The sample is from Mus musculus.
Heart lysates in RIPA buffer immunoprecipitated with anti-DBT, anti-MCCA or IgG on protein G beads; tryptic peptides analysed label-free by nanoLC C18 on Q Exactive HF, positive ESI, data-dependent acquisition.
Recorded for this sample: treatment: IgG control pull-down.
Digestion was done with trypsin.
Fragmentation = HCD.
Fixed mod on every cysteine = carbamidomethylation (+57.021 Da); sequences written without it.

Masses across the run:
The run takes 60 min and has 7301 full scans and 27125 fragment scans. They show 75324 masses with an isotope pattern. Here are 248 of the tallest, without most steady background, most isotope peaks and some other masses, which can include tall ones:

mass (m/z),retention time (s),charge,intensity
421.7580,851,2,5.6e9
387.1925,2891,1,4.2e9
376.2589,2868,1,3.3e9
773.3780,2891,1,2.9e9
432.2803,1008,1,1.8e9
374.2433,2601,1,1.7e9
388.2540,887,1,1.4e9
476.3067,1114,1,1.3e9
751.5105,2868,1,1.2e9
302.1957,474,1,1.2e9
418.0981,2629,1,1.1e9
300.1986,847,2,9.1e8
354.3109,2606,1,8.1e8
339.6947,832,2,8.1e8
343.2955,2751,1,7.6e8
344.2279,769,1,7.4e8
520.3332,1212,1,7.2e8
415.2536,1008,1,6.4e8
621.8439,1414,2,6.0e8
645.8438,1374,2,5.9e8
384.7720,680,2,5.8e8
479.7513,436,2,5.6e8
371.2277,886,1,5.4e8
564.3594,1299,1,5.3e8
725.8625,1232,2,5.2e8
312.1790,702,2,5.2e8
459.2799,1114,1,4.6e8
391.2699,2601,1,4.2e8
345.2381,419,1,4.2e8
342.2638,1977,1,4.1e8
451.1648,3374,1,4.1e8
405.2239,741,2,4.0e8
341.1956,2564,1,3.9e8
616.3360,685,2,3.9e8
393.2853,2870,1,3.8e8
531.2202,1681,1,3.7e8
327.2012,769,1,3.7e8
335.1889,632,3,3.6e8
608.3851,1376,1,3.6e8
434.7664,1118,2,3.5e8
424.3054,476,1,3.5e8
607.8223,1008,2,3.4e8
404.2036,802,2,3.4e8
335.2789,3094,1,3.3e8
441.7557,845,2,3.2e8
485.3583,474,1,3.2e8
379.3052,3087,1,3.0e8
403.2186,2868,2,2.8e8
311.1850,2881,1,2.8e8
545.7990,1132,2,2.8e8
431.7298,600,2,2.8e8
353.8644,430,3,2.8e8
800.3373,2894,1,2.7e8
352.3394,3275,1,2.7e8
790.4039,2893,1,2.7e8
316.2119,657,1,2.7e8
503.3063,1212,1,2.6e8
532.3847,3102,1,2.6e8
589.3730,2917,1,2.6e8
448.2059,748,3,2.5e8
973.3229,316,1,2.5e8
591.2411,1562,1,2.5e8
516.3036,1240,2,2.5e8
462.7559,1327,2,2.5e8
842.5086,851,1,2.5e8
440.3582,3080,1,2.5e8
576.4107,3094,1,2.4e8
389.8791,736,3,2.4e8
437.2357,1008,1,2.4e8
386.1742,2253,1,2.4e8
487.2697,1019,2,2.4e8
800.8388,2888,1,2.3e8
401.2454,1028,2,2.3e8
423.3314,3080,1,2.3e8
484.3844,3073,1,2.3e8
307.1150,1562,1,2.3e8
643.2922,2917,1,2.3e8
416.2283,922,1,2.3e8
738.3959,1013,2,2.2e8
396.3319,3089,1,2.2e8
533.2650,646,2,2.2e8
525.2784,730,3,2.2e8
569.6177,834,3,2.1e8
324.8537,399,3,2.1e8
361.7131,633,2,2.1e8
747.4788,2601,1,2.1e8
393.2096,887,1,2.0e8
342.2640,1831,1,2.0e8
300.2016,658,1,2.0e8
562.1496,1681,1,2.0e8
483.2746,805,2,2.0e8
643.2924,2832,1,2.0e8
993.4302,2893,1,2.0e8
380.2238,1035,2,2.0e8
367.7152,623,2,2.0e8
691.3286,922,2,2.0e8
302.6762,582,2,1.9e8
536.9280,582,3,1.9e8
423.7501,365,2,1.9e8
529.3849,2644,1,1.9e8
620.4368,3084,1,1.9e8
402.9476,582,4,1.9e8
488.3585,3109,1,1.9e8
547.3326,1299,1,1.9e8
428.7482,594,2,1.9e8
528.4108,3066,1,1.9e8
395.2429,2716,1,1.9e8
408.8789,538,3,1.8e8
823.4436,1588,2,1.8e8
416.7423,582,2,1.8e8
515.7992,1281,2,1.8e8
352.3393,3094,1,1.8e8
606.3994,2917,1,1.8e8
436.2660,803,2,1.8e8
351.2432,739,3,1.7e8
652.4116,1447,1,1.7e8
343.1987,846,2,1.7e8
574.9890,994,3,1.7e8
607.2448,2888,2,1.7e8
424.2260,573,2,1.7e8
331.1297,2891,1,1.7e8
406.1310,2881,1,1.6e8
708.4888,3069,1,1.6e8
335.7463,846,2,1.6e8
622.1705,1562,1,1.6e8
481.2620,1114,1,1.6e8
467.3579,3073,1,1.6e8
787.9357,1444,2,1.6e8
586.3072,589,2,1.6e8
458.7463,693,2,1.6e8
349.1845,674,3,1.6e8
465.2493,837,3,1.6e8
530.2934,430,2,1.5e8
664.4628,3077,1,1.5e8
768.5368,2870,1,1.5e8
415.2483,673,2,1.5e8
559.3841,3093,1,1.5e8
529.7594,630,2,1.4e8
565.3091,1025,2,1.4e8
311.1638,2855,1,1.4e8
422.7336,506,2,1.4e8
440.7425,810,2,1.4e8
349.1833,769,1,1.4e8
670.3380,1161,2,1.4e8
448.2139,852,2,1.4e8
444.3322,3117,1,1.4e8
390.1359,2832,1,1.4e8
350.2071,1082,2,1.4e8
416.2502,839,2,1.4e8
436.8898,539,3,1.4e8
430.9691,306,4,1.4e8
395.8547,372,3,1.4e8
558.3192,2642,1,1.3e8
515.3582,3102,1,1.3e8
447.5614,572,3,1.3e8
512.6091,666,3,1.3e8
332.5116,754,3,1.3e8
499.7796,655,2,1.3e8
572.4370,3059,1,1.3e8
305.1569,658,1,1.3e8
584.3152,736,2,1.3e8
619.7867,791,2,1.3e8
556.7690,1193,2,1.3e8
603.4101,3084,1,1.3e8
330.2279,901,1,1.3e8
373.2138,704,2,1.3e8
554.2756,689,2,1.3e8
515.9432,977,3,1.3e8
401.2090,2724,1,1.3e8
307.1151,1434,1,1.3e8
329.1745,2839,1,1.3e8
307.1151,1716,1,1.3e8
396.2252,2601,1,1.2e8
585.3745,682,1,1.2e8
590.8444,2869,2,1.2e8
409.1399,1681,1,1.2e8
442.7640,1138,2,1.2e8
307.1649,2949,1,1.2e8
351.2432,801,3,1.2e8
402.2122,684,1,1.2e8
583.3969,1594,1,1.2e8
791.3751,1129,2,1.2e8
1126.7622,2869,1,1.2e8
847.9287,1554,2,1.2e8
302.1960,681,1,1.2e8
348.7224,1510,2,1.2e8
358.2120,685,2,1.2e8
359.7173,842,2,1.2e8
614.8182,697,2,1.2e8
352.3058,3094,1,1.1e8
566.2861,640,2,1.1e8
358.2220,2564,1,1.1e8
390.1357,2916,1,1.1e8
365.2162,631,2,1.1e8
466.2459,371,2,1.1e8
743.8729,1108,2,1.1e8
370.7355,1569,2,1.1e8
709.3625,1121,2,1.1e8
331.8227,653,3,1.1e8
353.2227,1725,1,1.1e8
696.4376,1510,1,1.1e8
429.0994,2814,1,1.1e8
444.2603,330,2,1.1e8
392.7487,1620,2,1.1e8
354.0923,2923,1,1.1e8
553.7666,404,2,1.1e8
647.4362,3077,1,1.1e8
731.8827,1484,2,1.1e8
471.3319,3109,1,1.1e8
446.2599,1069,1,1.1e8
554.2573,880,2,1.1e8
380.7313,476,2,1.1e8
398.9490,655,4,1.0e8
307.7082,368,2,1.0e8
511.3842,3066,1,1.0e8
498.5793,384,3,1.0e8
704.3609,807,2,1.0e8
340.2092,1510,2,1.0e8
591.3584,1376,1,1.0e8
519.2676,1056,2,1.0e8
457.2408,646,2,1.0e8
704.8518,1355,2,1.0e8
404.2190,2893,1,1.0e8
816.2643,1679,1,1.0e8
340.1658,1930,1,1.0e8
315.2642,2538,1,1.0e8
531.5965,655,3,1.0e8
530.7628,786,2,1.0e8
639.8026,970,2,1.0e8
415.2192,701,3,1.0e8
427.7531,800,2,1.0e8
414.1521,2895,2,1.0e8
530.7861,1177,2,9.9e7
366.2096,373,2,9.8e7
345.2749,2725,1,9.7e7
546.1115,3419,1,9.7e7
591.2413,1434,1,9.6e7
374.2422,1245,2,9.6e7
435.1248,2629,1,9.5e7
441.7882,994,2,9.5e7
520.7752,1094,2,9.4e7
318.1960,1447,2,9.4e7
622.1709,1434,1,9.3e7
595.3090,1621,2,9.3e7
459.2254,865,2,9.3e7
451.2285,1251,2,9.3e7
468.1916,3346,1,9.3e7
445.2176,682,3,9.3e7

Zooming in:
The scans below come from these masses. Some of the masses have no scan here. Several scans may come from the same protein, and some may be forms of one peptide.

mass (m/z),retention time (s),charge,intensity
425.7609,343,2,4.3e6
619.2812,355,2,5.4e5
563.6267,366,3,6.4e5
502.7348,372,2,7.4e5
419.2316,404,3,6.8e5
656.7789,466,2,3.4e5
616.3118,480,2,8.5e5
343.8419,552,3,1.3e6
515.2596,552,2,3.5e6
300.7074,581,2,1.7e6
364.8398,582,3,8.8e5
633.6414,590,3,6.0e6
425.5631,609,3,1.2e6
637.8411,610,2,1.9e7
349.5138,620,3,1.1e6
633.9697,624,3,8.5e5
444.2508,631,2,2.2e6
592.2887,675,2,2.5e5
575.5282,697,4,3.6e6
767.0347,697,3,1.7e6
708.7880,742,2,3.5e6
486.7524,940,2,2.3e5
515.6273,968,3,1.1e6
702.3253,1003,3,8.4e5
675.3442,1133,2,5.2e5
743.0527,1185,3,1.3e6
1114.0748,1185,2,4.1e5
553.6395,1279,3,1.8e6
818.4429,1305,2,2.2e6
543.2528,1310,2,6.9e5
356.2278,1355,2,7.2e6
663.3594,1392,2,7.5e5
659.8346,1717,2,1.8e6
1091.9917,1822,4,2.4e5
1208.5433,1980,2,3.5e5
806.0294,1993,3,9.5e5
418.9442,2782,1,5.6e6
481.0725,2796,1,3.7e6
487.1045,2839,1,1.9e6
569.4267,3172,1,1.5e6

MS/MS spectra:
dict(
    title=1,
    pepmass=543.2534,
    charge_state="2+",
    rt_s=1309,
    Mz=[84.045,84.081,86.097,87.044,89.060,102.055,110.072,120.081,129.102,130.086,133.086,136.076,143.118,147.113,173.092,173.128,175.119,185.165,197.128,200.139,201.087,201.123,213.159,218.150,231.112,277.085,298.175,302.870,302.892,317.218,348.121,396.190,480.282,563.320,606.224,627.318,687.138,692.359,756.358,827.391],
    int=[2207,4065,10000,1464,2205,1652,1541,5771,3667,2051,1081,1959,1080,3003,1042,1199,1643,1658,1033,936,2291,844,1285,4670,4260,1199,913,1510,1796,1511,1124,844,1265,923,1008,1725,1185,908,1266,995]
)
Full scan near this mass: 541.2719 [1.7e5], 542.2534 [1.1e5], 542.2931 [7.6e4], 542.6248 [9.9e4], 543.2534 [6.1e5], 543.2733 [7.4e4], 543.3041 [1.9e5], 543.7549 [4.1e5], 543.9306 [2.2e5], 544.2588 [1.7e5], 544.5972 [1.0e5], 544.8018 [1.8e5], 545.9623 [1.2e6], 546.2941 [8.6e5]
Identified fragments: 147.11 y1 +K | 218.15 y2 +A | 317.22 y3 +V | 480.28 y4 +Y | 627.32 y5 +M(+15.99) | 756.36 y6 +E | 827.39 y7 +A | 606.22 b5 | 129.10 y1-H2O | 130.09 y1-NH3 | 200.14 y2-H2O | 201.12 y2-NH3 | 563.32 y5-CH4SO | 692.36 y6-CH4SO | 84.05 a1 | 231.11 a2 | 173.09 internal AE-CO | 201.09 internal AE | 277.09 internal EM(+15.99) | 348.12 internal AEM(+15.99) | 84.08 imm(K-NH3) | 102.06 imm(E) | 120.08 imm(F) | 136.08 imm(Y)
Candidate: (-17.03)-QFAEM(+15.99)YVAK
Assignment confidence: 99%
Lower-ranked matches: none close
From: Elongation factor 2 (Eef2, P58252)

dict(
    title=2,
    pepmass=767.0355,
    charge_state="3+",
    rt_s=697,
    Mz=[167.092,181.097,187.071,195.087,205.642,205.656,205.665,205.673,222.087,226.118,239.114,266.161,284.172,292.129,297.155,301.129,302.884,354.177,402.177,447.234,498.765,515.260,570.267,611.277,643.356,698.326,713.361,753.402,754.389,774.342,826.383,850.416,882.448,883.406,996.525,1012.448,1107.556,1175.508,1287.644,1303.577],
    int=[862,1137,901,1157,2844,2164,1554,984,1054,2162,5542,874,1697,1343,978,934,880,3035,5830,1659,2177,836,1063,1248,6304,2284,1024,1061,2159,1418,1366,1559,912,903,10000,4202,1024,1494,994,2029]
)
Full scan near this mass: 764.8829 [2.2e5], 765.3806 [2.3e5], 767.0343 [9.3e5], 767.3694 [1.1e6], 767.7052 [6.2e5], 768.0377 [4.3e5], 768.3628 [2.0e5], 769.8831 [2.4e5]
Identified fragments: 284.17 y2 +HK | 447.23 y3 +Y | 643.36 y5 +PV | 996.53 y8 +PQQ | 498.77 y8(2+) | 1287.64 y10 +YQ | 239.11 b2 +TH | 402.18 b3 +Y | 570.27 b5 +PA | 698.33 b6 +Q | 826.38 b7 +Q | 883.41 b8 +G | 1012.45 b9 +E | 1175.51 b10 +Y | 1303.58 b11 +Q | 266.16 y2-H2O | 754.39 y6-NH3 | 882.45 y7-NH3 | 1107.56 y9-NH3 | 187.07 internal GE | 226.12 internal QP | 292.13 internal YQ | 297.16 internal PAQ | 301.13 internal HY | 354.18 internal QPQ | 611.28 internal PAQQGE | 713.36 internal PQQPVY
Candidate: THYPAQQGEYQPQQPVYHK
Assignment confidence: 99%
Lower-ranked matches: none close
From: BAG family molecular chaperone regulator 3 (Bag3, Q9JLV1)

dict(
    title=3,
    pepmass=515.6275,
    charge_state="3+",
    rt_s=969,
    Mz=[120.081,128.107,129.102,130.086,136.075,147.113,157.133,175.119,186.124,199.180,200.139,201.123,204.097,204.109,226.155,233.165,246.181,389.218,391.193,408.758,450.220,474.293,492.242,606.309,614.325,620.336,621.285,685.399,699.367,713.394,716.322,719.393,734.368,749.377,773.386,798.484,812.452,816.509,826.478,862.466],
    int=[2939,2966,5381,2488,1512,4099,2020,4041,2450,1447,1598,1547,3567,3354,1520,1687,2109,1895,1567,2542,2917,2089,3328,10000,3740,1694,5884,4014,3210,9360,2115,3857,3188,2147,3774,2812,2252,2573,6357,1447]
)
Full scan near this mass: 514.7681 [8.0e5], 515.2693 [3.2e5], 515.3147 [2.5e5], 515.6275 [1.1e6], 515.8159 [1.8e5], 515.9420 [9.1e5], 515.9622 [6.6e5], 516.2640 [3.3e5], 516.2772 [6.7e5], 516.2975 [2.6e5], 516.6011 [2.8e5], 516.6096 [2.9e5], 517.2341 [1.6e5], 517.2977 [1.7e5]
Identified fragments: 147.11 y1 +K | 450.22 y4 +SSQ(+0.98) | 606.31 y6 +GV | 719.39 y7 +L | 614.33 b6 | 713.39 b7 +V | 826.48 b8 +L | 129.10 y1-H2O | 130.09 y1-NH3 | 685.40 a7 | 798.48 a8
Candidate: TTRPTGVLLGVSSQ(+0.98)K
Assignment confidence: 85%
Lower-ranked matches: other 15%
From: Laminin subunit alpha-2 (Lama2, Q60675)

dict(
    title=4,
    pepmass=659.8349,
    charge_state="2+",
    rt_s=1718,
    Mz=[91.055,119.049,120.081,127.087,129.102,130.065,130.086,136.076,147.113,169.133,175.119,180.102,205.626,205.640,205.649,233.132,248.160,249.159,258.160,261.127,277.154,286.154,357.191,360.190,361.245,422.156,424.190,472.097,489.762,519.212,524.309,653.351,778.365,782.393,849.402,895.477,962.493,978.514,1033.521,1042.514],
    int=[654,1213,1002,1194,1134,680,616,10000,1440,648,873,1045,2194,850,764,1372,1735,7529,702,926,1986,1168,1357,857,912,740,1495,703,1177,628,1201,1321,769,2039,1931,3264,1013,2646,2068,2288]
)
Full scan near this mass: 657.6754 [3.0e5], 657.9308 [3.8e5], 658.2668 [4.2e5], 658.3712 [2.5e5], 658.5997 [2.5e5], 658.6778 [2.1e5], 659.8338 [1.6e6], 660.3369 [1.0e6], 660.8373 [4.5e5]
Identified fragments: 147.11 y1 +K | 248.16 y2 +T | 361.25 y3 +L | 524.31 y4 +Y | 653.35 y5 +E | 782.39 y6 +E | 895.48 y7 +I | 1042.51 y8 +M(+15.99) | 277.15 b2 +YL | 424.19 b3 +M(+15.99) | 129.10 y1-H2O | 130.09 y1-NH3 | 978.51 y8-CH4SO | 360.19 b3-CH4SO | 249.16 a2 | 233.13 internal LM(+15.99)-CO | 261.13 internal LM(+15.99) | 422.16 internal EEY | 519.21 internal M(+15.99)IEE | 136.08 imm(Y)
Candidate: YLM(+15.99)IEEYLTK
Assignment confidence: 99%
Lower-ranked matches: none close
From: BAG family molecular chaperone regulator 3 (Bag3, Q9JLV1)

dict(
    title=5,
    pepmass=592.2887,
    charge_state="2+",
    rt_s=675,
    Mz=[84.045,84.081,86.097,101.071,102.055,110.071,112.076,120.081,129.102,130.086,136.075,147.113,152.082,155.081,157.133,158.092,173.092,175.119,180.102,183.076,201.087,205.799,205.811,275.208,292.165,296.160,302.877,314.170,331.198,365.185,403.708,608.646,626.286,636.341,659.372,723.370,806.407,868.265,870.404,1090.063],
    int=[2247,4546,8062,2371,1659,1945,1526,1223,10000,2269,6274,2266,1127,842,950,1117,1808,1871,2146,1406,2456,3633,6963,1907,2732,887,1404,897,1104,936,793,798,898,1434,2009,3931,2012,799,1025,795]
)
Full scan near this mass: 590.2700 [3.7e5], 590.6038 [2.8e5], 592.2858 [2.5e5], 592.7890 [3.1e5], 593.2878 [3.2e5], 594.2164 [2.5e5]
Identified fragments: 147.11 y1 +K | 365.19 y3 +M(+15.99)A | 636.34 y6 +GTL | 723.37 y7 +S | 870.40 y8 +M(+15.99) | 201.09 b2 +EA | 314.17 b3 +L | 129.10 y1-H2O | 130.09 y1-NH3 | 659.37 y7-CH4SO | 806.41 y8-CH4SO | 183.08 b2-H2O | 296.16 b3-H2O | 102.06 a1 | 173.09 a2 | 84.05 imm(E-H2O) | 84.08 imm(K-NH3) | 86.10 imm(L/I)
Candidate: EALM(+15.99)SGTLM(+15.99)AK
Assignment confidence: 99%
Lower-ranked matches: none close
From: PGC-1 and ERR-induced regulator in muscle protein 1 (Perm1, Q149B8)

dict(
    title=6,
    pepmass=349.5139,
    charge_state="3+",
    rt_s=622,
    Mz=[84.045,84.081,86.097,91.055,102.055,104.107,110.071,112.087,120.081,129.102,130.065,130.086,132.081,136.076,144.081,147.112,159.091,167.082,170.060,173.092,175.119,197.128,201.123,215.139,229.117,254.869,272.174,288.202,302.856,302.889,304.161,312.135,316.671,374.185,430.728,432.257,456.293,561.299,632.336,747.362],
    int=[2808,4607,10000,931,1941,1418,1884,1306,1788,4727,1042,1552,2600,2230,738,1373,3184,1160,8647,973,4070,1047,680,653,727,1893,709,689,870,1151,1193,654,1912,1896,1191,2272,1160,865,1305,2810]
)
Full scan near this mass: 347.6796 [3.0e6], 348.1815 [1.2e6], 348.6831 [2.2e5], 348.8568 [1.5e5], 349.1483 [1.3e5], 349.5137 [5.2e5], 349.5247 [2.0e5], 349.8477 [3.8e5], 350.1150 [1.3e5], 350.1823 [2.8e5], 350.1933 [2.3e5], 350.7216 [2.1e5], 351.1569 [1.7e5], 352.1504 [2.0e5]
Identified fragments: 175.12 y1 +R | 304.16 y2 +E | 432.26 y3 +K | 561.30 y4 +E | 632.34 y5 +A | 316.67 y5(2+) | 747.36 y6 +D | 374.19 y6(2+) | 430.73 y7(2+) +I | 272.17 a2 | 84.05 imm(E-H2O) | 84.08 imm(K-NH3) | 86.10 imm(L/I) | 102.06 imm(E) | 112.09 imm(R-NH3) | 159.09 imm(W)
Candidate: WIDAEKER
Assignment confidence: 99%
Lower-ranked matches: none close
From: Mitochondrial inner membrane m-AAA protease component paraplegin (Spg7, Q3ULF4)

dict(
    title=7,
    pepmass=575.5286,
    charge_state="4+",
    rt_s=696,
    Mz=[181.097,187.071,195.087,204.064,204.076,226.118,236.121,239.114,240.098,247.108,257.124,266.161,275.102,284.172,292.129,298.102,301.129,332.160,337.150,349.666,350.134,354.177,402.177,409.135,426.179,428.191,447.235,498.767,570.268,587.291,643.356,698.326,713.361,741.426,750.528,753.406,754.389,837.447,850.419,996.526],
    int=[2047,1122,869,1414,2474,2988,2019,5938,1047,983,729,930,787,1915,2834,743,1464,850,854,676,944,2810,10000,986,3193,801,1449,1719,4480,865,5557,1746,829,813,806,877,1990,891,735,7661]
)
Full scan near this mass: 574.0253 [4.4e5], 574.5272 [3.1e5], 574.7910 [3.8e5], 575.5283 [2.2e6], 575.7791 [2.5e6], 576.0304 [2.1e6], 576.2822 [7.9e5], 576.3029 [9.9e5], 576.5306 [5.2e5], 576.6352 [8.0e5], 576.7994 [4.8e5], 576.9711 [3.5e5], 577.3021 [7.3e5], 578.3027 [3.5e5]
The same neutral mass as scan 2, at another charge and at about the same time. Shared peaks include scan 2's b3, b5, b6, y2, y3, y5, y8 and y8(2+).
Identified fragments: 284.17 y2 +HK | 447.24 y3 +Y | 643.36 y5 +PV | 996.53 y8 +PQQ | 498.77 y8(2+) | 239.11 b2 +TH | 402.18 b3 +Y | 570.27 b5 +PA | 698.33 b6 +Q | 349.67 b6(2+) | 266.16 y2-H2O | 754.39 y6-NH3 | 187.07 internal GE | 226.12 internal QP | 257.12 internal QQ | 292.13 internal YQ | 301.13 internal HY | 332.16 internal YPA | 350.13 internal GEY | 354.18 internal QPQ | 713.36 internal PQQPVY
Candidate: THYPAQQGEYQPQQPVYHK
Assignment confidence: 90%
Lower-ranked matches: none close
From: BAG family molecular chaperone regulator 3 (Bag3, Q9JLV1)

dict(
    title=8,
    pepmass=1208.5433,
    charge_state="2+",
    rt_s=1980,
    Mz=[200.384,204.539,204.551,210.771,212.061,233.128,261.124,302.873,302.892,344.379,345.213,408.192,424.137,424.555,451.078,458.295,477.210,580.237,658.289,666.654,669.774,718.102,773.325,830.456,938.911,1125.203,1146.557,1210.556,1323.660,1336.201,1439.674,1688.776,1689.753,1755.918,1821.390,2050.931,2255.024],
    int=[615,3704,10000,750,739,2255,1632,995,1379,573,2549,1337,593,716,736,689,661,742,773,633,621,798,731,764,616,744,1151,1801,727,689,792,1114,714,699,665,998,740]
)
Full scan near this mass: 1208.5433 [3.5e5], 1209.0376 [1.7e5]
Identified fragments: 345.21 y3 +PTK | 458.30 y4 +I | 1210.56 y12 | 1323.66 y13 +L | 1688.78 y16 +SYD | 580.24 b5 | 830.46 y8-CH4SO | 1146.56 y12-CH4SO
Candidate: N(+0.98)GFPYFSYDLGSGDTSTM(+15.99)IPTK as its M+1 isotope
Assignment confidence: 90%
Lower-ranked matches: none close
From: Laminin subunit alpha-2 (Lama2, Q60675)

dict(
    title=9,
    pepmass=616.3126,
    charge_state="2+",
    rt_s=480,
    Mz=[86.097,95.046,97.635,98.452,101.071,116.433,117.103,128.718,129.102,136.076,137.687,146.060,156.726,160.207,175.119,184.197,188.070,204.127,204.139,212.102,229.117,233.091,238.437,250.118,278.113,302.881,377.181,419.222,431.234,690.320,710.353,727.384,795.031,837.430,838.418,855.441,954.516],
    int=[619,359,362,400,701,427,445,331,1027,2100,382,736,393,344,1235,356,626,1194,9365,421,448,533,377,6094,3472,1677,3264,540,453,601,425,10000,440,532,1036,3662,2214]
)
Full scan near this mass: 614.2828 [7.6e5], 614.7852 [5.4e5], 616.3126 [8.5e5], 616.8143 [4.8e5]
Identified fragments: 175.12 y1 +R | 431.23 y3 +QQ | 727.38 y6 +PQA | 855.44 y7 +Q | 954.52 y8 +V | 278.11 b2 +NY | 377.18 b3 +V | 710.35 y6-NH3 | 838.42 y7-NH3 | 250.12 a2 | 101.07 imm(Q) | 136.08 imm(Y)
Candidate: NYVQPQAQQR
Assignment confidence: 99%
Lower-ranked matches: none close
From: a variant or close relative of Sorbin and SH3 domain containing 1 (Sorbs1, A0A668KL65)

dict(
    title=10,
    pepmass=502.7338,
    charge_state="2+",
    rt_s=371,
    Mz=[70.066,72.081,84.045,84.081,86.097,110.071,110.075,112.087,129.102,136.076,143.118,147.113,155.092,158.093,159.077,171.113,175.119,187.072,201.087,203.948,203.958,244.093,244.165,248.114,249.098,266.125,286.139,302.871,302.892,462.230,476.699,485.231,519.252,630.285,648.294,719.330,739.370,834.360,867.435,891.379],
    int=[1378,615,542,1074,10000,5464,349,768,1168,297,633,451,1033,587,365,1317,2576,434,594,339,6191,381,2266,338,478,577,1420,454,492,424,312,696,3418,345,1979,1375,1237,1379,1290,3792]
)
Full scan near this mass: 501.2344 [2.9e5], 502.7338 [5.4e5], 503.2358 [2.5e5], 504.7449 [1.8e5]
Identified fragments: 175.12 y1 +R | 462.23 y4 +SAE | 519.25 y5 +G | 648.29 y6 +E | 719.33 y7 +A | 834.36 y8 +D | 891.38 y9 +G | 171.11 b2 +IG | 286.14 b3 +D | 158.09 y1-NH3 | 143.12 a2 | 159.08 internal SA | 187.07 internal DA | 201.09 internal AE | 244.09 internal GDA | 84.05 imm(E-H2O) | 86.10 imm(L/I) | 112.09 imm(R-NH3)
Candidate: IGDAEGSAER
Assignment confidence: 99%
Lower-ranked matches: none close
From: F-box only protein 40 (Fbxo40, P62932)

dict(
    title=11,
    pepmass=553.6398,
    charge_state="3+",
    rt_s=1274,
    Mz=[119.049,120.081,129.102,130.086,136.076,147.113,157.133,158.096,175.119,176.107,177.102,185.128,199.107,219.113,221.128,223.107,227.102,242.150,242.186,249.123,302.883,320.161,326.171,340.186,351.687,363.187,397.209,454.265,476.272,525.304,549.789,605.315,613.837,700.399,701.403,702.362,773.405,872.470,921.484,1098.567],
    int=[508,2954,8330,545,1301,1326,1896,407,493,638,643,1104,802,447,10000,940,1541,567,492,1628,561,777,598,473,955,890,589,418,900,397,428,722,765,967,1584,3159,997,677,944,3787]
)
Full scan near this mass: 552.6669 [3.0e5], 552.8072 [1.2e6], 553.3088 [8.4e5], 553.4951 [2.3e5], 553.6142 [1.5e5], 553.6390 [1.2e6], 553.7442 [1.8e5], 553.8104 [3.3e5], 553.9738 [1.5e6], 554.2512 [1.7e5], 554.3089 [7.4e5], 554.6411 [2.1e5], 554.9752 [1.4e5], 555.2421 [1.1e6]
Identified fragments: 147.11 y1 +K | 363.19 y3 +SE | 476.27 y4 +L | 605.32 y5 +E | 702.36 y6 +P | 351.69 y6(2+) | 773.41 y7 +A | 872.47 y8 +V | 1098.57 y10 +PE | 549.79 y10(2+) | 613.84 y11(2+) +K | 249.12 b2 +TF | 320.16 b3 +A | 129.10 y1-H2O | 130.09 y1-NH3 | 221.13 a2 | 157.13 internal AI-CO | 185.13 internal AI | 199.11 internal PE-CO | 219.11 internal FA | 227.10 internal PE | 242.19 internal IK | 326.17 internal PEV | 340.19 internal PEL | 397.21 internal PEVA | 454.27 internal KPEV | 120.08 imm(F)
Candidate: TFAIKPEVAPELSEK
Assignment confidence: 99%
Lower-ranked matches: none close
From: F-box only protein 40 (Fbxo40, P62932)

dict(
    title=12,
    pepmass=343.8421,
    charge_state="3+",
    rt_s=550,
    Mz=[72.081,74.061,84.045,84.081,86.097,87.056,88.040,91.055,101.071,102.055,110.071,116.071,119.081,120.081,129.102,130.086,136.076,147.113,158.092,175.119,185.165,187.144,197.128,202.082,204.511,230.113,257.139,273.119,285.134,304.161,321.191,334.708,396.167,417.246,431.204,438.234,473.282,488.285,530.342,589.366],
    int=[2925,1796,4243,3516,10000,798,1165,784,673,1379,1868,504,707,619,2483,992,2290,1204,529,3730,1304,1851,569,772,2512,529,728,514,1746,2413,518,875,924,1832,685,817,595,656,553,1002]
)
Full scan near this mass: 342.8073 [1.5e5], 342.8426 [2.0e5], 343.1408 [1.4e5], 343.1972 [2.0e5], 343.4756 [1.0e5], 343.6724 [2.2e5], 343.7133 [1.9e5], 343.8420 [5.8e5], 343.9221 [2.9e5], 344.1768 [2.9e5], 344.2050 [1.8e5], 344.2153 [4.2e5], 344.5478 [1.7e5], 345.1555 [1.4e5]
Identified fragments: 175.12 y1 +R | 304.16 y2 +E | 417.25 y3 +I | 488.29 y4 +A | 285.13 b2 +HF | 158.09 y1-NH3 | 396.17 b3-H2O | 257.14 a2 | 84.05 imm(E-H2O) | 86.10 imm(L/I) | 101.07 imm(Q) | 102.06 imm(E) | 110.07 imm(H) | 120.08 imm(F)
Candidate: HFEQAIER
Assignment confidence: 99%
Lower-ranked matches: none close
From: Mitochondrial inner membrane m-AAA protease component AFG3L2 (Afg3l2, Q8JZQ2) (or a close relative)

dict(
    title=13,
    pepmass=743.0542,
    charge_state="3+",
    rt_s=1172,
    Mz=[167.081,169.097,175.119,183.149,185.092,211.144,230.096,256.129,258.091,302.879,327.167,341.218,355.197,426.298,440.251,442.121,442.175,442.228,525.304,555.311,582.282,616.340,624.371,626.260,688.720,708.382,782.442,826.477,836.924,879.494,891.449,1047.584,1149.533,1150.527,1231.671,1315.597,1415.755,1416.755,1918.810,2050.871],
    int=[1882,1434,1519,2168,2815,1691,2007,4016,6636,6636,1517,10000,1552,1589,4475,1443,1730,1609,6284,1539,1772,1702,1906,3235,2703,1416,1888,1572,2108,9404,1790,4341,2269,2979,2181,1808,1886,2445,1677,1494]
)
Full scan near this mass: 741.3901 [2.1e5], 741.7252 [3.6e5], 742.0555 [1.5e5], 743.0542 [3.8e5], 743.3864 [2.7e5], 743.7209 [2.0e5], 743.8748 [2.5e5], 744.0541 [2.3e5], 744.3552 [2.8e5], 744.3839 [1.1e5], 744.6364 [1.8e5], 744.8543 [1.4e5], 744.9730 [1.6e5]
Identified fragments: 341.22 y3 +PPK | 525.30 y5 +PS | 624.37 y6 +V | 782.44 y8 +SA | 879.49 y9 +P | 440.25 y9(2+) | 1047.58 y11 +PA | 1231.67 y13 +PS | 616.34 y13(2+) | 1415.76 y15 +PS | 708.38 y15(2+) | 836.92 y17(2+) +PC | 442.23 b5 | 555.31 b6 +I | 169.10 b2-H2O | 256.13 b3-H2O | 327.17 b4-H2O | 891.45 b9-H2O | 167.08 internal PS-H2O | 183.15 internal PI-CO | 185.09 internal PS | 211.14 internal PI | 230.10 internal PC-CO | 258.09 internal PC | 355.20 internal PSAV | 442.18 internal PCPS | 626.26 internal PCPSPS | 1416.76 y15+i
Candidate: VSSAPIPCPSPSPAPSAVPSPPK
Assignment confidence: 90%
Lower-ranked matches: none close
From: BAG family molecular chaperone regulator 3 (Bag3, Q9JLV1)

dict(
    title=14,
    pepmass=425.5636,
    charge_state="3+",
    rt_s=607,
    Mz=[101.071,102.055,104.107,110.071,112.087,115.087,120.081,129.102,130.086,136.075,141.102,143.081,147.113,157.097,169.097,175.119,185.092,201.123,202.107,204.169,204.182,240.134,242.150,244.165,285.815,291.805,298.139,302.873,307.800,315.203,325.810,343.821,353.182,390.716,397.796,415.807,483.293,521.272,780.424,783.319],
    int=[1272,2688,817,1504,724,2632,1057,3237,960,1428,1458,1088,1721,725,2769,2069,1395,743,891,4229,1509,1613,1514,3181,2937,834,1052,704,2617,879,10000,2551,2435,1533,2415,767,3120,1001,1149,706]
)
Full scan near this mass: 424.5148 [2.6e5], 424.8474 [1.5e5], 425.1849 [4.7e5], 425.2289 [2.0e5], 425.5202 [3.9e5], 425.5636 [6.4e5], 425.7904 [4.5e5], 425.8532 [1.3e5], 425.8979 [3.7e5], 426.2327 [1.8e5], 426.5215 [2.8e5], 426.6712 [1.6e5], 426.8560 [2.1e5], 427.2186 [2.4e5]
Identified fragments: 147.11 y1 +K | 244.17 y2 +P | 315.20 y3 +A | 483.29 y5 +PA | 242.15 y5(2+) | 780.42 y8 +PAE | 390.72 y8(2+) | 143.08 b2 +AA | 240.13 b3 +P | 129.10 y1-H2O | 130.09 y1-NH3 | 115.09 a2 | 298.14 internal PAE | 353.18 internal APSP | 521.27 internal PSPAPA | 102.06 imm(E)
Candidate: AAPSPAPAEPAAPK
Assignment confidence: 99%
Lower-ranked matches: none close
From: BAG family molecular chaperone regulator 3 (Bag3, Q9JLV1)

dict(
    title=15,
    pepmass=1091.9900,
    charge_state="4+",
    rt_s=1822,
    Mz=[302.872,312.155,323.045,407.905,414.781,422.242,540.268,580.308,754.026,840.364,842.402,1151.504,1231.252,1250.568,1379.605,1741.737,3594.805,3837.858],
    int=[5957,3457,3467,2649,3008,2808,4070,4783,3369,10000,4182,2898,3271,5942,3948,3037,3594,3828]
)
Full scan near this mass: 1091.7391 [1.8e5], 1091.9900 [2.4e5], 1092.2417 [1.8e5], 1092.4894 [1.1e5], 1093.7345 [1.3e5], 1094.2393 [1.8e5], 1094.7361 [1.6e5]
Identified fragments: 422.24 y4 | 580.31 y6 +GT | 842.40 y8 +FD | 1250.57 y12 | 840.36 b7 | 1151.50 b10 +PVD | 1379.61 b12 +LD | 312.16 internal PVD | 540.27 internal PVDLD
Candidate: NLHM(+15.99)EQAPVDLDQPTSSFHVGTCFANAESGTYFDGTGFAK as its M+2 isotope
Assignment confidence: 55%
Lower-ranked matches: other 45%
From: Laminin subunit alpha-2 (Lama2, Q60675), if the peptide is right

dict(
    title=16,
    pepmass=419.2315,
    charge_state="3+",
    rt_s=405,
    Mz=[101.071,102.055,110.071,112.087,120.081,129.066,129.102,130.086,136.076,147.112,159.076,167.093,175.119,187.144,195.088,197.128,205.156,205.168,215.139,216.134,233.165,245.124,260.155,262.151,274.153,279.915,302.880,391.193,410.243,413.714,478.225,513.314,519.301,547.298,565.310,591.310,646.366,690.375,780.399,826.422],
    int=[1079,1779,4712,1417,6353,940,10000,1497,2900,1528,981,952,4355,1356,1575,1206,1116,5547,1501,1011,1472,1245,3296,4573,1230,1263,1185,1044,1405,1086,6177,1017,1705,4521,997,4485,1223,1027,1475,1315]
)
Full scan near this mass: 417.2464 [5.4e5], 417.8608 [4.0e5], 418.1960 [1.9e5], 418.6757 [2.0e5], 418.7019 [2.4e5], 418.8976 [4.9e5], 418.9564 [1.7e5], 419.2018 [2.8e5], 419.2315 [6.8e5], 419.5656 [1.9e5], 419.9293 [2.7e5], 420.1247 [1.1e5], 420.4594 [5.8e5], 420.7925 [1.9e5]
Identified fragments: 175.12 y1 +R | 262.15 y2 +S | 391.19 y3 +E | 478.23 y4 +S | 591.31 y5 +I | 690.38 y6 +V | 565.31 b5 | 245.12 y2-NH3 | 410.24 b4-H2O | 547.30 b5-H2O | 274.15 b5-H2O(2+) | 646.37 b6-H2O | 102.06 a1 | 215.14 a2 | 167.09 internal GH-CO | 195.09 internal GH | 110.07 imm(H) | 112.09 imm(R-NH3)
Candidate: ELKGHVISESR as its M+1 isotope
Assignment confidence: 99%
Lower-ranked matches: none close
From: F-box only protein 40 (Fbxo40, P62932)

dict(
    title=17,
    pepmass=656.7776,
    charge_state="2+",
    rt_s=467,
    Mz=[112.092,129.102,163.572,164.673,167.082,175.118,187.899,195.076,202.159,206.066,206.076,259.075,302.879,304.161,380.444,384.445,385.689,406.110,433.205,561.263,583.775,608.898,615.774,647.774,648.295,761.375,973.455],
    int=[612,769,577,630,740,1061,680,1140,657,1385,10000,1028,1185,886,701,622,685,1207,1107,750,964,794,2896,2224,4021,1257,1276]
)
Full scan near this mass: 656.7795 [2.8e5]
Identified fragments: 175.12 y1 +R | 304.16 y2 +E | 433.21 y3 +E | 561.26 y4 +Q | 648.30 y5 +S | 761.38 y6 +L | 973.46 y8-CH4SO | 259.08 b2-NH3 | 406.11 b3-NH3 | 647.77 prec-H2O(2+)
Candidate: QM(+15.99)M(+15.99)ELSQEER
Assignment confidence: 99%
Lower-ranked matches: none close
From: F-box only protein 40 (Fbxo40, P62932)

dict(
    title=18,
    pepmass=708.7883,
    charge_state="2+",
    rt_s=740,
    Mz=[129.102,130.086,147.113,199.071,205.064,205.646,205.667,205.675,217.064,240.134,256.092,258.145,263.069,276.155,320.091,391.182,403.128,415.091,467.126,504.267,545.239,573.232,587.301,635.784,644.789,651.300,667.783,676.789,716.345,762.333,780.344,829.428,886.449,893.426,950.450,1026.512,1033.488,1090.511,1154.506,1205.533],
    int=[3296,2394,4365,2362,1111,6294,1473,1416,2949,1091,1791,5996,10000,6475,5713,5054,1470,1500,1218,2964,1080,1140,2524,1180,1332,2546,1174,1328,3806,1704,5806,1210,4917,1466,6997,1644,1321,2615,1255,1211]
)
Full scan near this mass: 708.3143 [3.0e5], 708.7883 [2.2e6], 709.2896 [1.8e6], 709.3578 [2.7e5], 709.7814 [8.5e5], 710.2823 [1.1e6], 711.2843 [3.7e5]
Identified fragments: 147.11 y1 +K | 276.16 y2 +E | 391.18 y3 +D | 504.27 y4 +I | 651.30 y5 +M(+15.99) | 780.34 y6 +E | 893.43 y7 +I | 950.45 y8 +G | 467.13 b4 | 129.10 y1-H2O | 130.09 y1-NH3 | 258.15 y2-H2O | 587.30 y5-CH4SO | 716.35 y6-CH4SO | 762.33 y6-H2O | 829.43 y7-CH4SO | 886.45 y8-CH4SO | 676.79 prec-CH4SO(2+)
Candidate: MDGM(+31.99)GIEM(+15.99)IDEK
Assignment confidence: 80%
Lower-ranked matches: M(+31.99)DGMGIEM(+15.99)IDEK 10%
Positional isomers that this scan does not fully resolve.
From: Laminin subunit alpha-2 (Lama2, Q60675)

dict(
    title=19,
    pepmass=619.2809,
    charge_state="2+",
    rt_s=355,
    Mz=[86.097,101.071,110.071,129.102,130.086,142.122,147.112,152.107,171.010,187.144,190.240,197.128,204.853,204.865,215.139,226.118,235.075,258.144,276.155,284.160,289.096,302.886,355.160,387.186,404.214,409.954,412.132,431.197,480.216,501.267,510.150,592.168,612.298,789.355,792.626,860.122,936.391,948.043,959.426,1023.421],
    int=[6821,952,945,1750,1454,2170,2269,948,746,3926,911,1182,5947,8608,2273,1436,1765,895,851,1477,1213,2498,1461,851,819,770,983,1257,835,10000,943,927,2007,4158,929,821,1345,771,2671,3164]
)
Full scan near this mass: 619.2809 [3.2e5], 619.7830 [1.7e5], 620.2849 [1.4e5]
Identified fragments: 147.11 y1 +K | 276.16 y2 +E | 404.21 y3 +Q | 501.27 y4 +P | 789.36 y6 +CQ | 936.39 y7 +M(+15.99) | 1023.42 y8 +S | 215.14 b2 +LT | 129.10 y1-H2O | 130.09 y1-NH3 | 258.14 y2-H2O | 387.19 y3-NH3 | 612.30 y5-NH3 | 959.43 y8-CH4SO | 197.13 b2-H2O | 284.16 b3-H2O | 431.20 b4-H2O | 187.14 a2 | 226.12 internal QP | 235.08 internal SM(+15.99) | 289.10 internal CQ | 355.16 internal PQE | 86.10 imm(L/I) | 101.07 imm(Q)
Candidate: LTSM(+15.99)CQPQEK
Assignment confidence: 99%
Lower-ranked matches: none close
From: F-box only protein 40 (Fbxo40, P62932)

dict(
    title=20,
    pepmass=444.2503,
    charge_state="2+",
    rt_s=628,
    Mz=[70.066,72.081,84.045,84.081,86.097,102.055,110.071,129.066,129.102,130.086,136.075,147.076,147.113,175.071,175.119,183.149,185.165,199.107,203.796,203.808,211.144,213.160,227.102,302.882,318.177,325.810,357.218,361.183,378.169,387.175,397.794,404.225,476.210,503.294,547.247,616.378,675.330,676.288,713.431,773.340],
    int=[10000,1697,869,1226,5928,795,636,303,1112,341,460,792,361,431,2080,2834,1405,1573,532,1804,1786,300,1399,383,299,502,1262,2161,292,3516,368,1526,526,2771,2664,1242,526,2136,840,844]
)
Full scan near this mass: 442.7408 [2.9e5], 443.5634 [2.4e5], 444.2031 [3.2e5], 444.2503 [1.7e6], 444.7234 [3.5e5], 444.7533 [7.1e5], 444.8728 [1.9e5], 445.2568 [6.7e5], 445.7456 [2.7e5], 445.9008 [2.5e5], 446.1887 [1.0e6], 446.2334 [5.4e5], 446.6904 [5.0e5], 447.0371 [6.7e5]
Identified fragments: 175.12 y1 +R | 404.23 y4 +SAA | 503.29 y5 +V | 616.38 y6 +L | 713.43 y7 +P | 357.22 y7(2+) | 175.07 b2 +SS | 147.08 a2 | 183.15 internal PL-CO | 185.17 internal LV-CO | 211.14 internal PL | 213.16 internal LV | 70.07 imm(P) | 72.08 imm(V) | 86.10 imm(L/I)
Candidate: SSPLVSAAR
Assignment confidence: 99%
Lower-ranked matches: none close
From: von Willebrand factor A domain-containing protein 8 (Vwa8, Q8CC88)

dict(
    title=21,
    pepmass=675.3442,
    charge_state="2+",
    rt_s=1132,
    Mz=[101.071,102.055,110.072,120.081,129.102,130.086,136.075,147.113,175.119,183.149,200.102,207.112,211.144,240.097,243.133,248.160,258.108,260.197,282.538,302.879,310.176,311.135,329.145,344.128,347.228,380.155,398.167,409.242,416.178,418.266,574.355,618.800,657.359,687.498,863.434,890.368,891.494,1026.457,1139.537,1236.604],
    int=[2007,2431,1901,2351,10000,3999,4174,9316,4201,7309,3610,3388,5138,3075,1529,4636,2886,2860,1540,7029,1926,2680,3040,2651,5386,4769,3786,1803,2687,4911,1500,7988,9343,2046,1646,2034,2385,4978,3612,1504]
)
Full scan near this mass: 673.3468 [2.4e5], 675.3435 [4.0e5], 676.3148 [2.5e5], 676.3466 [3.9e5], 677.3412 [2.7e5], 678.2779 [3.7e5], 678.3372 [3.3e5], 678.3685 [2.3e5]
Identified fragments: 147.11 y1 +K | 248.16 y2 +T | 347.23 y3 +V | 574.36 y5 +VQ | 863.43 y7 +EC | 1026.46 y8 +M(+31.99) | 1139.54 y9 +L | 1236.60 y10 +P | 618.80 y10(2+) | 211.14 b2 +LP | 129.10 y1-H2O | 130.09 y1-NH3 | 183.15 a2 | 101.07 imm(Q) | 102.06 imm(E)
Candidate: LPLM(+31.99)ECVQVTK
Assignment confidence: 90%
Lower-ranked matches: none close
From: ATP-dependent 6-phosphofructokinase, muscle type (Pfkm, P47857) (or a close relative)

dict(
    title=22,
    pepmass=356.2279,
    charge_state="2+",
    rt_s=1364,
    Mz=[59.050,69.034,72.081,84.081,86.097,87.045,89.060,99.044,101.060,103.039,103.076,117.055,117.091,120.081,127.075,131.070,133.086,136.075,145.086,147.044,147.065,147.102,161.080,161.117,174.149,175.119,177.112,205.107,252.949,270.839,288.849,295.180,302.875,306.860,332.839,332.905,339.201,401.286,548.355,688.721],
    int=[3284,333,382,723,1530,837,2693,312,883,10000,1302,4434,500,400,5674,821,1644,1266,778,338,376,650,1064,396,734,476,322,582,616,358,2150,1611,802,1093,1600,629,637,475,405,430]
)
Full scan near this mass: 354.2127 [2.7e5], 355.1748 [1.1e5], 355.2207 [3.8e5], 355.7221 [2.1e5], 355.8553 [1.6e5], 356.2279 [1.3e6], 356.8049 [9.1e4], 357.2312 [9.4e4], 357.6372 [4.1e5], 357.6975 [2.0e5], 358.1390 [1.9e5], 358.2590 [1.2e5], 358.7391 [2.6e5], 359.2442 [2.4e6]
Identified fragments: -
Candidate: unknown

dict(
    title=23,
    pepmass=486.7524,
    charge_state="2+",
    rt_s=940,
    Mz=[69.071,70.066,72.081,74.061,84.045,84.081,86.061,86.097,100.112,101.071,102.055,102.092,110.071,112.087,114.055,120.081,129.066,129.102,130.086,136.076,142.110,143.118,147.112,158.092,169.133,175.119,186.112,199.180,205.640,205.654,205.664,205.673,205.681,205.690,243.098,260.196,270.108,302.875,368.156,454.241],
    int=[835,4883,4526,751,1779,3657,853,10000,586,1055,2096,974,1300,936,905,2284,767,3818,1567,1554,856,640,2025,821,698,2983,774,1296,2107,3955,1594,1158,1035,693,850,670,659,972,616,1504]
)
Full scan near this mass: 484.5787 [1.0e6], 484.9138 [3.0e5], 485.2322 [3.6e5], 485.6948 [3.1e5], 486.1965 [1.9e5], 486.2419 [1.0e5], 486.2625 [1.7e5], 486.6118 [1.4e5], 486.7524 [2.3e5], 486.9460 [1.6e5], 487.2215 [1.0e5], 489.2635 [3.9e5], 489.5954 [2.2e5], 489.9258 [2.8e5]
Identified fragments: 147.11 y1 +K | 260.20 y2 +L | 114.06 b1 +(+42.01)-A | 243.10 b2 +E | 129.10 y1-H2O | 130.09 y1-NH3 | 86.06 a1 | 84.05 imm(E-H2O) | 84.08 imm(K-NH3) | 86.10 imm(L/I) | 101.07 imm(Q) | 102.06 imm(E)
Candidate: (+42.01)-AEAEAAQLK
Assignment confidence: 98%
Lower-ranked matches: none close
From: Protein unc-45 homolog B (Unc45b, Q8CGY6)

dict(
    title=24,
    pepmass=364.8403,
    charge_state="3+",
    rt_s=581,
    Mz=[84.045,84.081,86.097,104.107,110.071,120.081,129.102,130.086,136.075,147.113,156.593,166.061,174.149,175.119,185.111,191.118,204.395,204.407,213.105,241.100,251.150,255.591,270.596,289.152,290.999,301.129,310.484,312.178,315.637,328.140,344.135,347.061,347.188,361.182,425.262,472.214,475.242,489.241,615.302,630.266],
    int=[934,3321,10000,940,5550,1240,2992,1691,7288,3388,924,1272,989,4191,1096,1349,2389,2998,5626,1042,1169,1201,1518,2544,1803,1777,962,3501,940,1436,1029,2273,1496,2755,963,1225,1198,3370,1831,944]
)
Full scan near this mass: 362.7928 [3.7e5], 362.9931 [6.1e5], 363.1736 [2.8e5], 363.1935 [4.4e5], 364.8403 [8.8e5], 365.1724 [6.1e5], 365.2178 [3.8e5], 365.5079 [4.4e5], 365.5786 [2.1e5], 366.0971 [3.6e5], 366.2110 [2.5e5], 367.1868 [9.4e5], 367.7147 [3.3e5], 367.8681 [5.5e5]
Identified fragments: 175.12 y1 +R | 312.18 y2 +H | 156.59 y2(2+) | 475.24 y3 +Y | 310.48 y7(3+) | 301.13 b2 +YH | 615.30 y5-CH4SO | 86.10 imm(L/I) | 110.07 imm(H) | 136.08 imm(Y)
Candidate: YHLGM(+15.99)YHR
Assignment confidence: 95%
Lower-ranked matches: none close
From: 2-oxoglutarate dehydrogenase complex component E1 (Ogdh, Q60597)

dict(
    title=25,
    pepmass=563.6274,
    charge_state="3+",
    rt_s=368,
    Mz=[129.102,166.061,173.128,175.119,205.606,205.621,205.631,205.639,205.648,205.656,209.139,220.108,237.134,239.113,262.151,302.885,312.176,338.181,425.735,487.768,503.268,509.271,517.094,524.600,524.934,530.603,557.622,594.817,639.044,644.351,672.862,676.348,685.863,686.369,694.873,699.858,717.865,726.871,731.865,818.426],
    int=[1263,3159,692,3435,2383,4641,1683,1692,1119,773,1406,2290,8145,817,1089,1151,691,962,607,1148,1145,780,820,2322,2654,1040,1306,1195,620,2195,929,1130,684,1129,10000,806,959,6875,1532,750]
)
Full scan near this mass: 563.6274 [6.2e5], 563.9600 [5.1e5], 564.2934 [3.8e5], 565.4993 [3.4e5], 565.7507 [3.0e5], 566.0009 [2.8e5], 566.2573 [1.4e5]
Identified fragments: 175.12 y1 +R | 312.18 y2 +H | 676.35 y11(2+) | 726.87 y12(2+) +T | 530.60 y13(3+) +H | 237.13 b2 +VH | 338.18 b3 +T | 818.43 y7-CH4SO | 644.35 y11-CH4SO(2+) | 694.87 y12-CH4SO(2+) | 717.87 y12-H2O(2+) | 209.14 a2 | 557.62 prec-H2O(3+)
Candidate: VHTVVDRPQPM(+15.99)THR
Assignment confidence: 90%
Lower-ranked matches: none close
From: BAG family molecular chaperone regulator 3 (Bag3, Q9JLV1)

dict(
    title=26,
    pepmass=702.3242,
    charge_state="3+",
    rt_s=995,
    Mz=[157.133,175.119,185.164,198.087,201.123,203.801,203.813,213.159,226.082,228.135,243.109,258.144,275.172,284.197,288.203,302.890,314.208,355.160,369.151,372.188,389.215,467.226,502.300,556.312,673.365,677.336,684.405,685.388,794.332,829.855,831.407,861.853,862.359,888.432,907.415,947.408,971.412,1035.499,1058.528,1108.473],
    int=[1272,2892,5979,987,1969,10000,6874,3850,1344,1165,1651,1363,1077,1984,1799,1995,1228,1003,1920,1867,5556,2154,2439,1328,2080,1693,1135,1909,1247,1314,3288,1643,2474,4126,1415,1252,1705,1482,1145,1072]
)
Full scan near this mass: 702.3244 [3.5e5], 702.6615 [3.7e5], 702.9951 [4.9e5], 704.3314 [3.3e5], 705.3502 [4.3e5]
Identified fragments: 175.12 y1 +R | 467.23 y3 +YE | 971.41 y7 | 1108.47 y8 +H | 861.85 y13(2+) | 213.16 b2 +VL | 284.20 b3 +A | 794.33 y6-CH4SO | 907.42 y7-CH4SO | 829.86 y13-CH4SO(2+) | 185.16 a2 | 862.36 y13(2+)+i
Candidate: VLAVNQENEHLM(+15.99)EDYER
Assignment confidence: 90%
Lower-ranked matches: none close
From: Alpha-actinin-4 (Actn4, P57780)

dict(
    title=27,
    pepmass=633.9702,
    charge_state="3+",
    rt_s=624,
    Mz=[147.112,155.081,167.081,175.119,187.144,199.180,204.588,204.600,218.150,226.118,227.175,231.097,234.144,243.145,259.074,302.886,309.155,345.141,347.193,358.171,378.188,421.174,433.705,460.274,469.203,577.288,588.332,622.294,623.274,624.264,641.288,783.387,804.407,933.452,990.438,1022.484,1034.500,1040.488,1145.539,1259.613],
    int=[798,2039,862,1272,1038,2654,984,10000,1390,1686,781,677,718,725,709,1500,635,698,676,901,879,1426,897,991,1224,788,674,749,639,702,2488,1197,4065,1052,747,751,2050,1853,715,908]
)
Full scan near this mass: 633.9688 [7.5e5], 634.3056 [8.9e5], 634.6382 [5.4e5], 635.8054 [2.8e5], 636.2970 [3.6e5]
Identified fragments: 147.11 y1 +K | 218.15 y2 +A | 347.19 y3 +E | 460.27 y4 +L | 588.33 y5 +Q | 804.41 y7 +SQ(+0.98) | 933.45 y8 +E | 1034.50 y9 +T | 1259.61 y11 +PQ | 155.08 b2 +GP | 641.29 b6 | 433.71 b8(2+) +PQ | 1145.54 y10-NH3 | 623.27 b6-H2O | 624.26 b6-NH3 | 345.14 internal SQ(+0.98)Q | 358.17 internal NKD
Candidate: GPENKDPQTESQ(+0.98)QLEAK
Assignment confidence: 90%
Lower-ranked matches: GPENKDPQTESQQ(+0.98)LEAK 5%
Positional isomers that this scan does not fully resolve.
From: BAG family molecular chaperone regulator 3 (Bag3, Q9JLV1)

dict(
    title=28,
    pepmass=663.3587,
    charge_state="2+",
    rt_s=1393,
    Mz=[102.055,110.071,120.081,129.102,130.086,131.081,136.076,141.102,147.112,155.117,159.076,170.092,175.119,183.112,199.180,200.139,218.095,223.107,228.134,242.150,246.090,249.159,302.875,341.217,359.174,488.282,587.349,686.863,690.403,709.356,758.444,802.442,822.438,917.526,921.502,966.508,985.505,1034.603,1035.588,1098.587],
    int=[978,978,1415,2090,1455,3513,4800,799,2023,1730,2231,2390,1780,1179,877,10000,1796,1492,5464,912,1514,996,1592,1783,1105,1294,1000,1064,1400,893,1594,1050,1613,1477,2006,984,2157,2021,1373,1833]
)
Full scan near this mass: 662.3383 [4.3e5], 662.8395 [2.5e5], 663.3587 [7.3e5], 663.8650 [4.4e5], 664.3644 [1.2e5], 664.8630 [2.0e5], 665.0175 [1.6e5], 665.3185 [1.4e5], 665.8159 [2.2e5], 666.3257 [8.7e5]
Identified fragments: 147.11 y1 +K | 709.36 y6 | 822.44 y7 +L | 985.51 y8 +Y | 1098.59 y9 +L | 228.13 b2 +NI | 341.22 b3 +L | 129.10 y1-H2O | 130.09 y1-NH3 | 758.44 y7-CH4SO | 921.50 y8-CH4SO | 200.14 a2 | 242.15 internal LQ | 136.08 imm(Y)
Candidate: NILYLQM(+15.99)SSLK
Assignment confidence: 99%
Lower-ranked matches: none close
From: a variant or close relative of Ighg protein (Ighg, Q91Z05)

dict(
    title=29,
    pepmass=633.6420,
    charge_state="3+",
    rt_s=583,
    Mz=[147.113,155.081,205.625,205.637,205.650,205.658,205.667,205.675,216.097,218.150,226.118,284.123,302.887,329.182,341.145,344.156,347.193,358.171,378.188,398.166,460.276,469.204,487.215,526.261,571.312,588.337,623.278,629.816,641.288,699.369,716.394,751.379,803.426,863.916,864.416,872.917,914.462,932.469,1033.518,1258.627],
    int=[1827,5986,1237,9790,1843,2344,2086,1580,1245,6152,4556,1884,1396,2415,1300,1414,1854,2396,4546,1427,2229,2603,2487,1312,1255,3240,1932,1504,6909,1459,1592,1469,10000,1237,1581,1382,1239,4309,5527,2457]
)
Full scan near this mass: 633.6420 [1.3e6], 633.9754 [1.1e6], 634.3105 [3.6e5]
Relative to scan 27, this peptide measures about 0.98 Da lighter. The peaks in common include scan 27's b2, b6, y1, y2, y3, y4 and y5. Moved by the same mass: that scan's y7 to 803.43, y8 to 932.47, y9 to 1033.52, y11 to 1258.63.
Identified fragments: 147.11 y1 +K | 218.15 y2 +A | 347.19 y3 +E | 460.28 y4 +L | 588.34 y5 +Q | 716.39 y6 +Q | 803.43 y7 +S | 932.47 y8 +E | 1033.52 y9 +T | 1258.63 y11 +PQ | 629.82 y11(2+) | 751.38 y13(2+) +KD | 872.92 y15(2+) +EN | 155.08 b2 +GP | 284.12 b3 +E | 398.17 b4 +N | 526.26 b5 +K | 641.29 b6 +D | 329.18 y3-H2O | 571.31 y5-NH3 | 699.37 y6-NH3 | 914.46 y8-H2O | 863.92 y15-H2O(2+) | 623.28 b6-H2O | 216.10 internal SQ | 226.12 internal PQ | 341.15 internal PEN | 344.16 internal SQQ | 358.17 internal NKD | 487.22 internal ENKD | 864.42 y15-H2O(2+)+i
Candidate: GPENKDPQTESQQLEAK
Assignment confidence: 99%
Lower-ranked matches: none close
From: BAG family molecular chaperone regulator 3 (Bag3, Q9JLV1)

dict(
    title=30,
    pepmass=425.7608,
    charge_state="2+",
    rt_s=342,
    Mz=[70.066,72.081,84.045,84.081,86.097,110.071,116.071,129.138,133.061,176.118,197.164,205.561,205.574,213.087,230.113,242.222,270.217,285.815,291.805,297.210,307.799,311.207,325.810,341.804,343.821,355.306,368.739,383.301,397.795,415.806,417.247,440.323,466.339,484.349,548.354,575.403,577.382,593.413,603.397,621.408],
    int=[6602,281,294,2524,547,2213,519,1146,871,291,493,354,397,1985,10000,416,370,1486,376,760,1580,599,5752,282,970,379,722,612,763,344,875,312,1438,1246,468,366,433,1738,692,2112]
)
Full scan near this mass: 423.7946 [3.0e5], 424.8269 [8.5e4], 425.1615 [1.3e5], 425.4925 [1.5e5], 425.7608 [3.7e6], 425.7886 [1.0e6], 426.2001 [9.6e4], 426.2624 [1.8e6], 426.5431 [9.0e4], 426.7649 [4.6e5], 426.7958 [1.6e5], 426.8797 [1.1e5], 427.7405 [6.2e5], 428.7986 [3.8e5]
Identified fragments: -
Candidate: no reliable match

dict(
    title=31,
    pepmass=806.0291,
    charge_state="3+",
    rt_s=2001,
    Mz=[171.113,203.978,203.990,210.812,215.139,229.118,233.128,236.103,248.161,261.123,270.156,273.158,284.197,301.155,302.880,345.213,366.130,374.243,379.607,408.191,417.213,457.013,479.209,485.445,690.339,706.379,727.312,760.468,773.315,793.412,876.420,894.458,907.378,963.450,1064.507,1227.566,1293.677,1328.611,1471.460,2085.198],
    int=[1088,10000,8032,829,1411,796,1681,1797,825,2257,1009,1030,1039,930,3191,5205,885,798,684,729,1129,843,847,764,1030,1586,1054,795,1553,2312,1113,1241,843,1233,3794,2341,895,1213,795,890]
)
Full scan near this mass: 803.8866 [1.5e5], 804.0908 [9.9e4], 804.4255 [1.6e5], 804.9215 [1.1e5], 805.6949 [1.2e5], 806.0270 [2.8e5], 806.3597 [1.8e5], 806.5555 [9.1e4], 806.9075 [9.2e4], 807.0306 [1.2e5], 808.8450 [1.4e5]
Identified fragments: 248.16 y2 +TK | 345.21 y3 +P | 706.38 y6 +TM(+15.99)I | 793.41 y7 +S | 894.46 y8 +T | 727.31 b6
Candidate: N(+0.98)GFPYFSYDLGSGDTSTM(+15.99)IPTK as its M+1 isotope
Assignment confidence: 90%
Lower-ranked matches: none close
From: Laminin subunit alpha-2 (Lama2, Q60675)

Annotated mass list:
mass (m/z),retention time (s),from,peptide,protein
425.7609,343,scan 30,unassigned,-
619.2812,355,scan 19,LTSM(+15.99)CQPQEK,Fbxo40
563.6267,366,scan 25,VHTVVDRPQPM(+15.99)THR,Bag3
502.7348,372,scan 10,IGDAEGSAER,Fbxo40
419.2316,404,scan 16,ELKGHVISESR as its M+1 isotope,Fbxo40
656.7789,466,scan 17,QM(+15.99)M(+15.99)ELSQEER,Fbxo40
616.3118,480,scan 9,NYVQPQAQQR,a variant or close relative of Sorbs1
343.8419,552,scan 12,HFEQAIER,Afg3l2 (or a close relative)
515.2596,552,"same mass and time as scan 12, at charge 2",HFEQAIER,Afg3l2 (or a close relative)
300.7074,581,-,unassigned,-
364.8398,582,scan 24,YHLGM(+15.99)YHR,Ogdh
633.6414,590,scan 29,GPENKDPQTESQQLEAK,Bag3
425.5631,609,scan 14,AAPSPAPAEPAAPK,Bag3
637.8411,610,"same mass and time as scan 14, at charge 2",AAPSPAPAEPAAPK,Bag3
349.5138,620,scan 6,WIDAEKER,Spg7
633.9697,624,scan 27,GPENKDPQTESQ(+0.98)QLEAK (site uncertain),Bag3
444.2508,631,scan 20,SSPLVSAAR,Vwa8
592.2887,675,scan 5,EALM(+15.99)SGTLM(+15.99)AK,Perm1
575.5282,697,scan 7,THYPAQQGEYQPQQPVYHK,Bag3
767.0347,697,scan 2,THYPAQQGEYQPQQPVYHK,Bag3
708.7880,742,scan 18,MDGM(+31.99)GIEM(+15.99)IDEK (site uncertain),Lama2
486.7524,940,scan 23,(+42.01)-AEAEAAQLK,Unc45b
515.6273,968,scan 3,TTRPTGVLLGVSSQ(+0.98)K,Lama2
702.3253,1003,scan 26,VLAVNQENEHLM(+15.99)EDYER,Actn4
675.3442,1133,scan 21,LPLM(+31.99)ECVQVTK,Pfkm (or a close relative)
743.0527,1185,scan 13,VSSAPIPCPSPSPAPSAVPSPPK,Bag3
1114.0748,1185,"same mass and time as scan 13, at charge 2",VSSAPIPCPSPSPAPSAVPSPPK,Bag3
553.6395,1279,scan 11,TFAIKPEVAPELSEK,Fbxo40
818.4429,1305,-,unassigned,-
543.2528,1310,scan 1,(-17.03)-QFAEM(+15.99)YVAK,Eef2
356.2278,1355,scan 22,unassigned,-
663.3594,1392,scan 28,NILYLQM(+15.99)SSLK,a variant or close relative of Ighg
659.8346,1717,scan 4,YLM(+15.99)IEEYLTK,Bag3
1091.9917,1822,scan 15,NLHM(+15.99)EQAPVDLDQPTSSFHVGTCFANAESGTYFDGTGFAK as its M+2 isotope (uncertain),"Lama2, if the peptide is right"
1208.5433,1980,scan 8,N(+0.98)GFPYFSYDLGSGDTSTM(+15.99)IPTK as its M+1 isotope,Lama2
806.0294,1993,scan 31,N(+0.98)GFPYFSYDLGSGDTSTM(+15.99)IPTK as its M+1 isotope,Lama2
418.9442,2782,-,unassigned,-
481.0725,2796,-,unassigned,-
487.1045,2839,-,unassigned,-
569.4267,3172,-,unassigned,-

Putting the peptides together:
- Scans 2, 4, 7, 13, 14, 25, 27 and 29: 6 peptides of BAG family molecular chaperone regulator 3 (Bag3, Q9JLV1). These scans cover residues 237-255, 301-314, 371-393, 401-414, 456-465 and 541-557 of its 577 residues.
- Scans 3, 8, 18 and 31: 3 peptides of Laminin subunit alpha-2 (Lama2, Q60675). These scans cover residues 2816-2837 and 2966-2992 of its 3118 residues. Scan 15 may belong here too.
- Scans 10, 11, 16, 17 and 19: 5 peptides of F-box only protein 40 (Fbxo40, P62932). These scans cover residues 192-201, 258-267, 408-418, 544-558 and 683-692 of its 710 residues.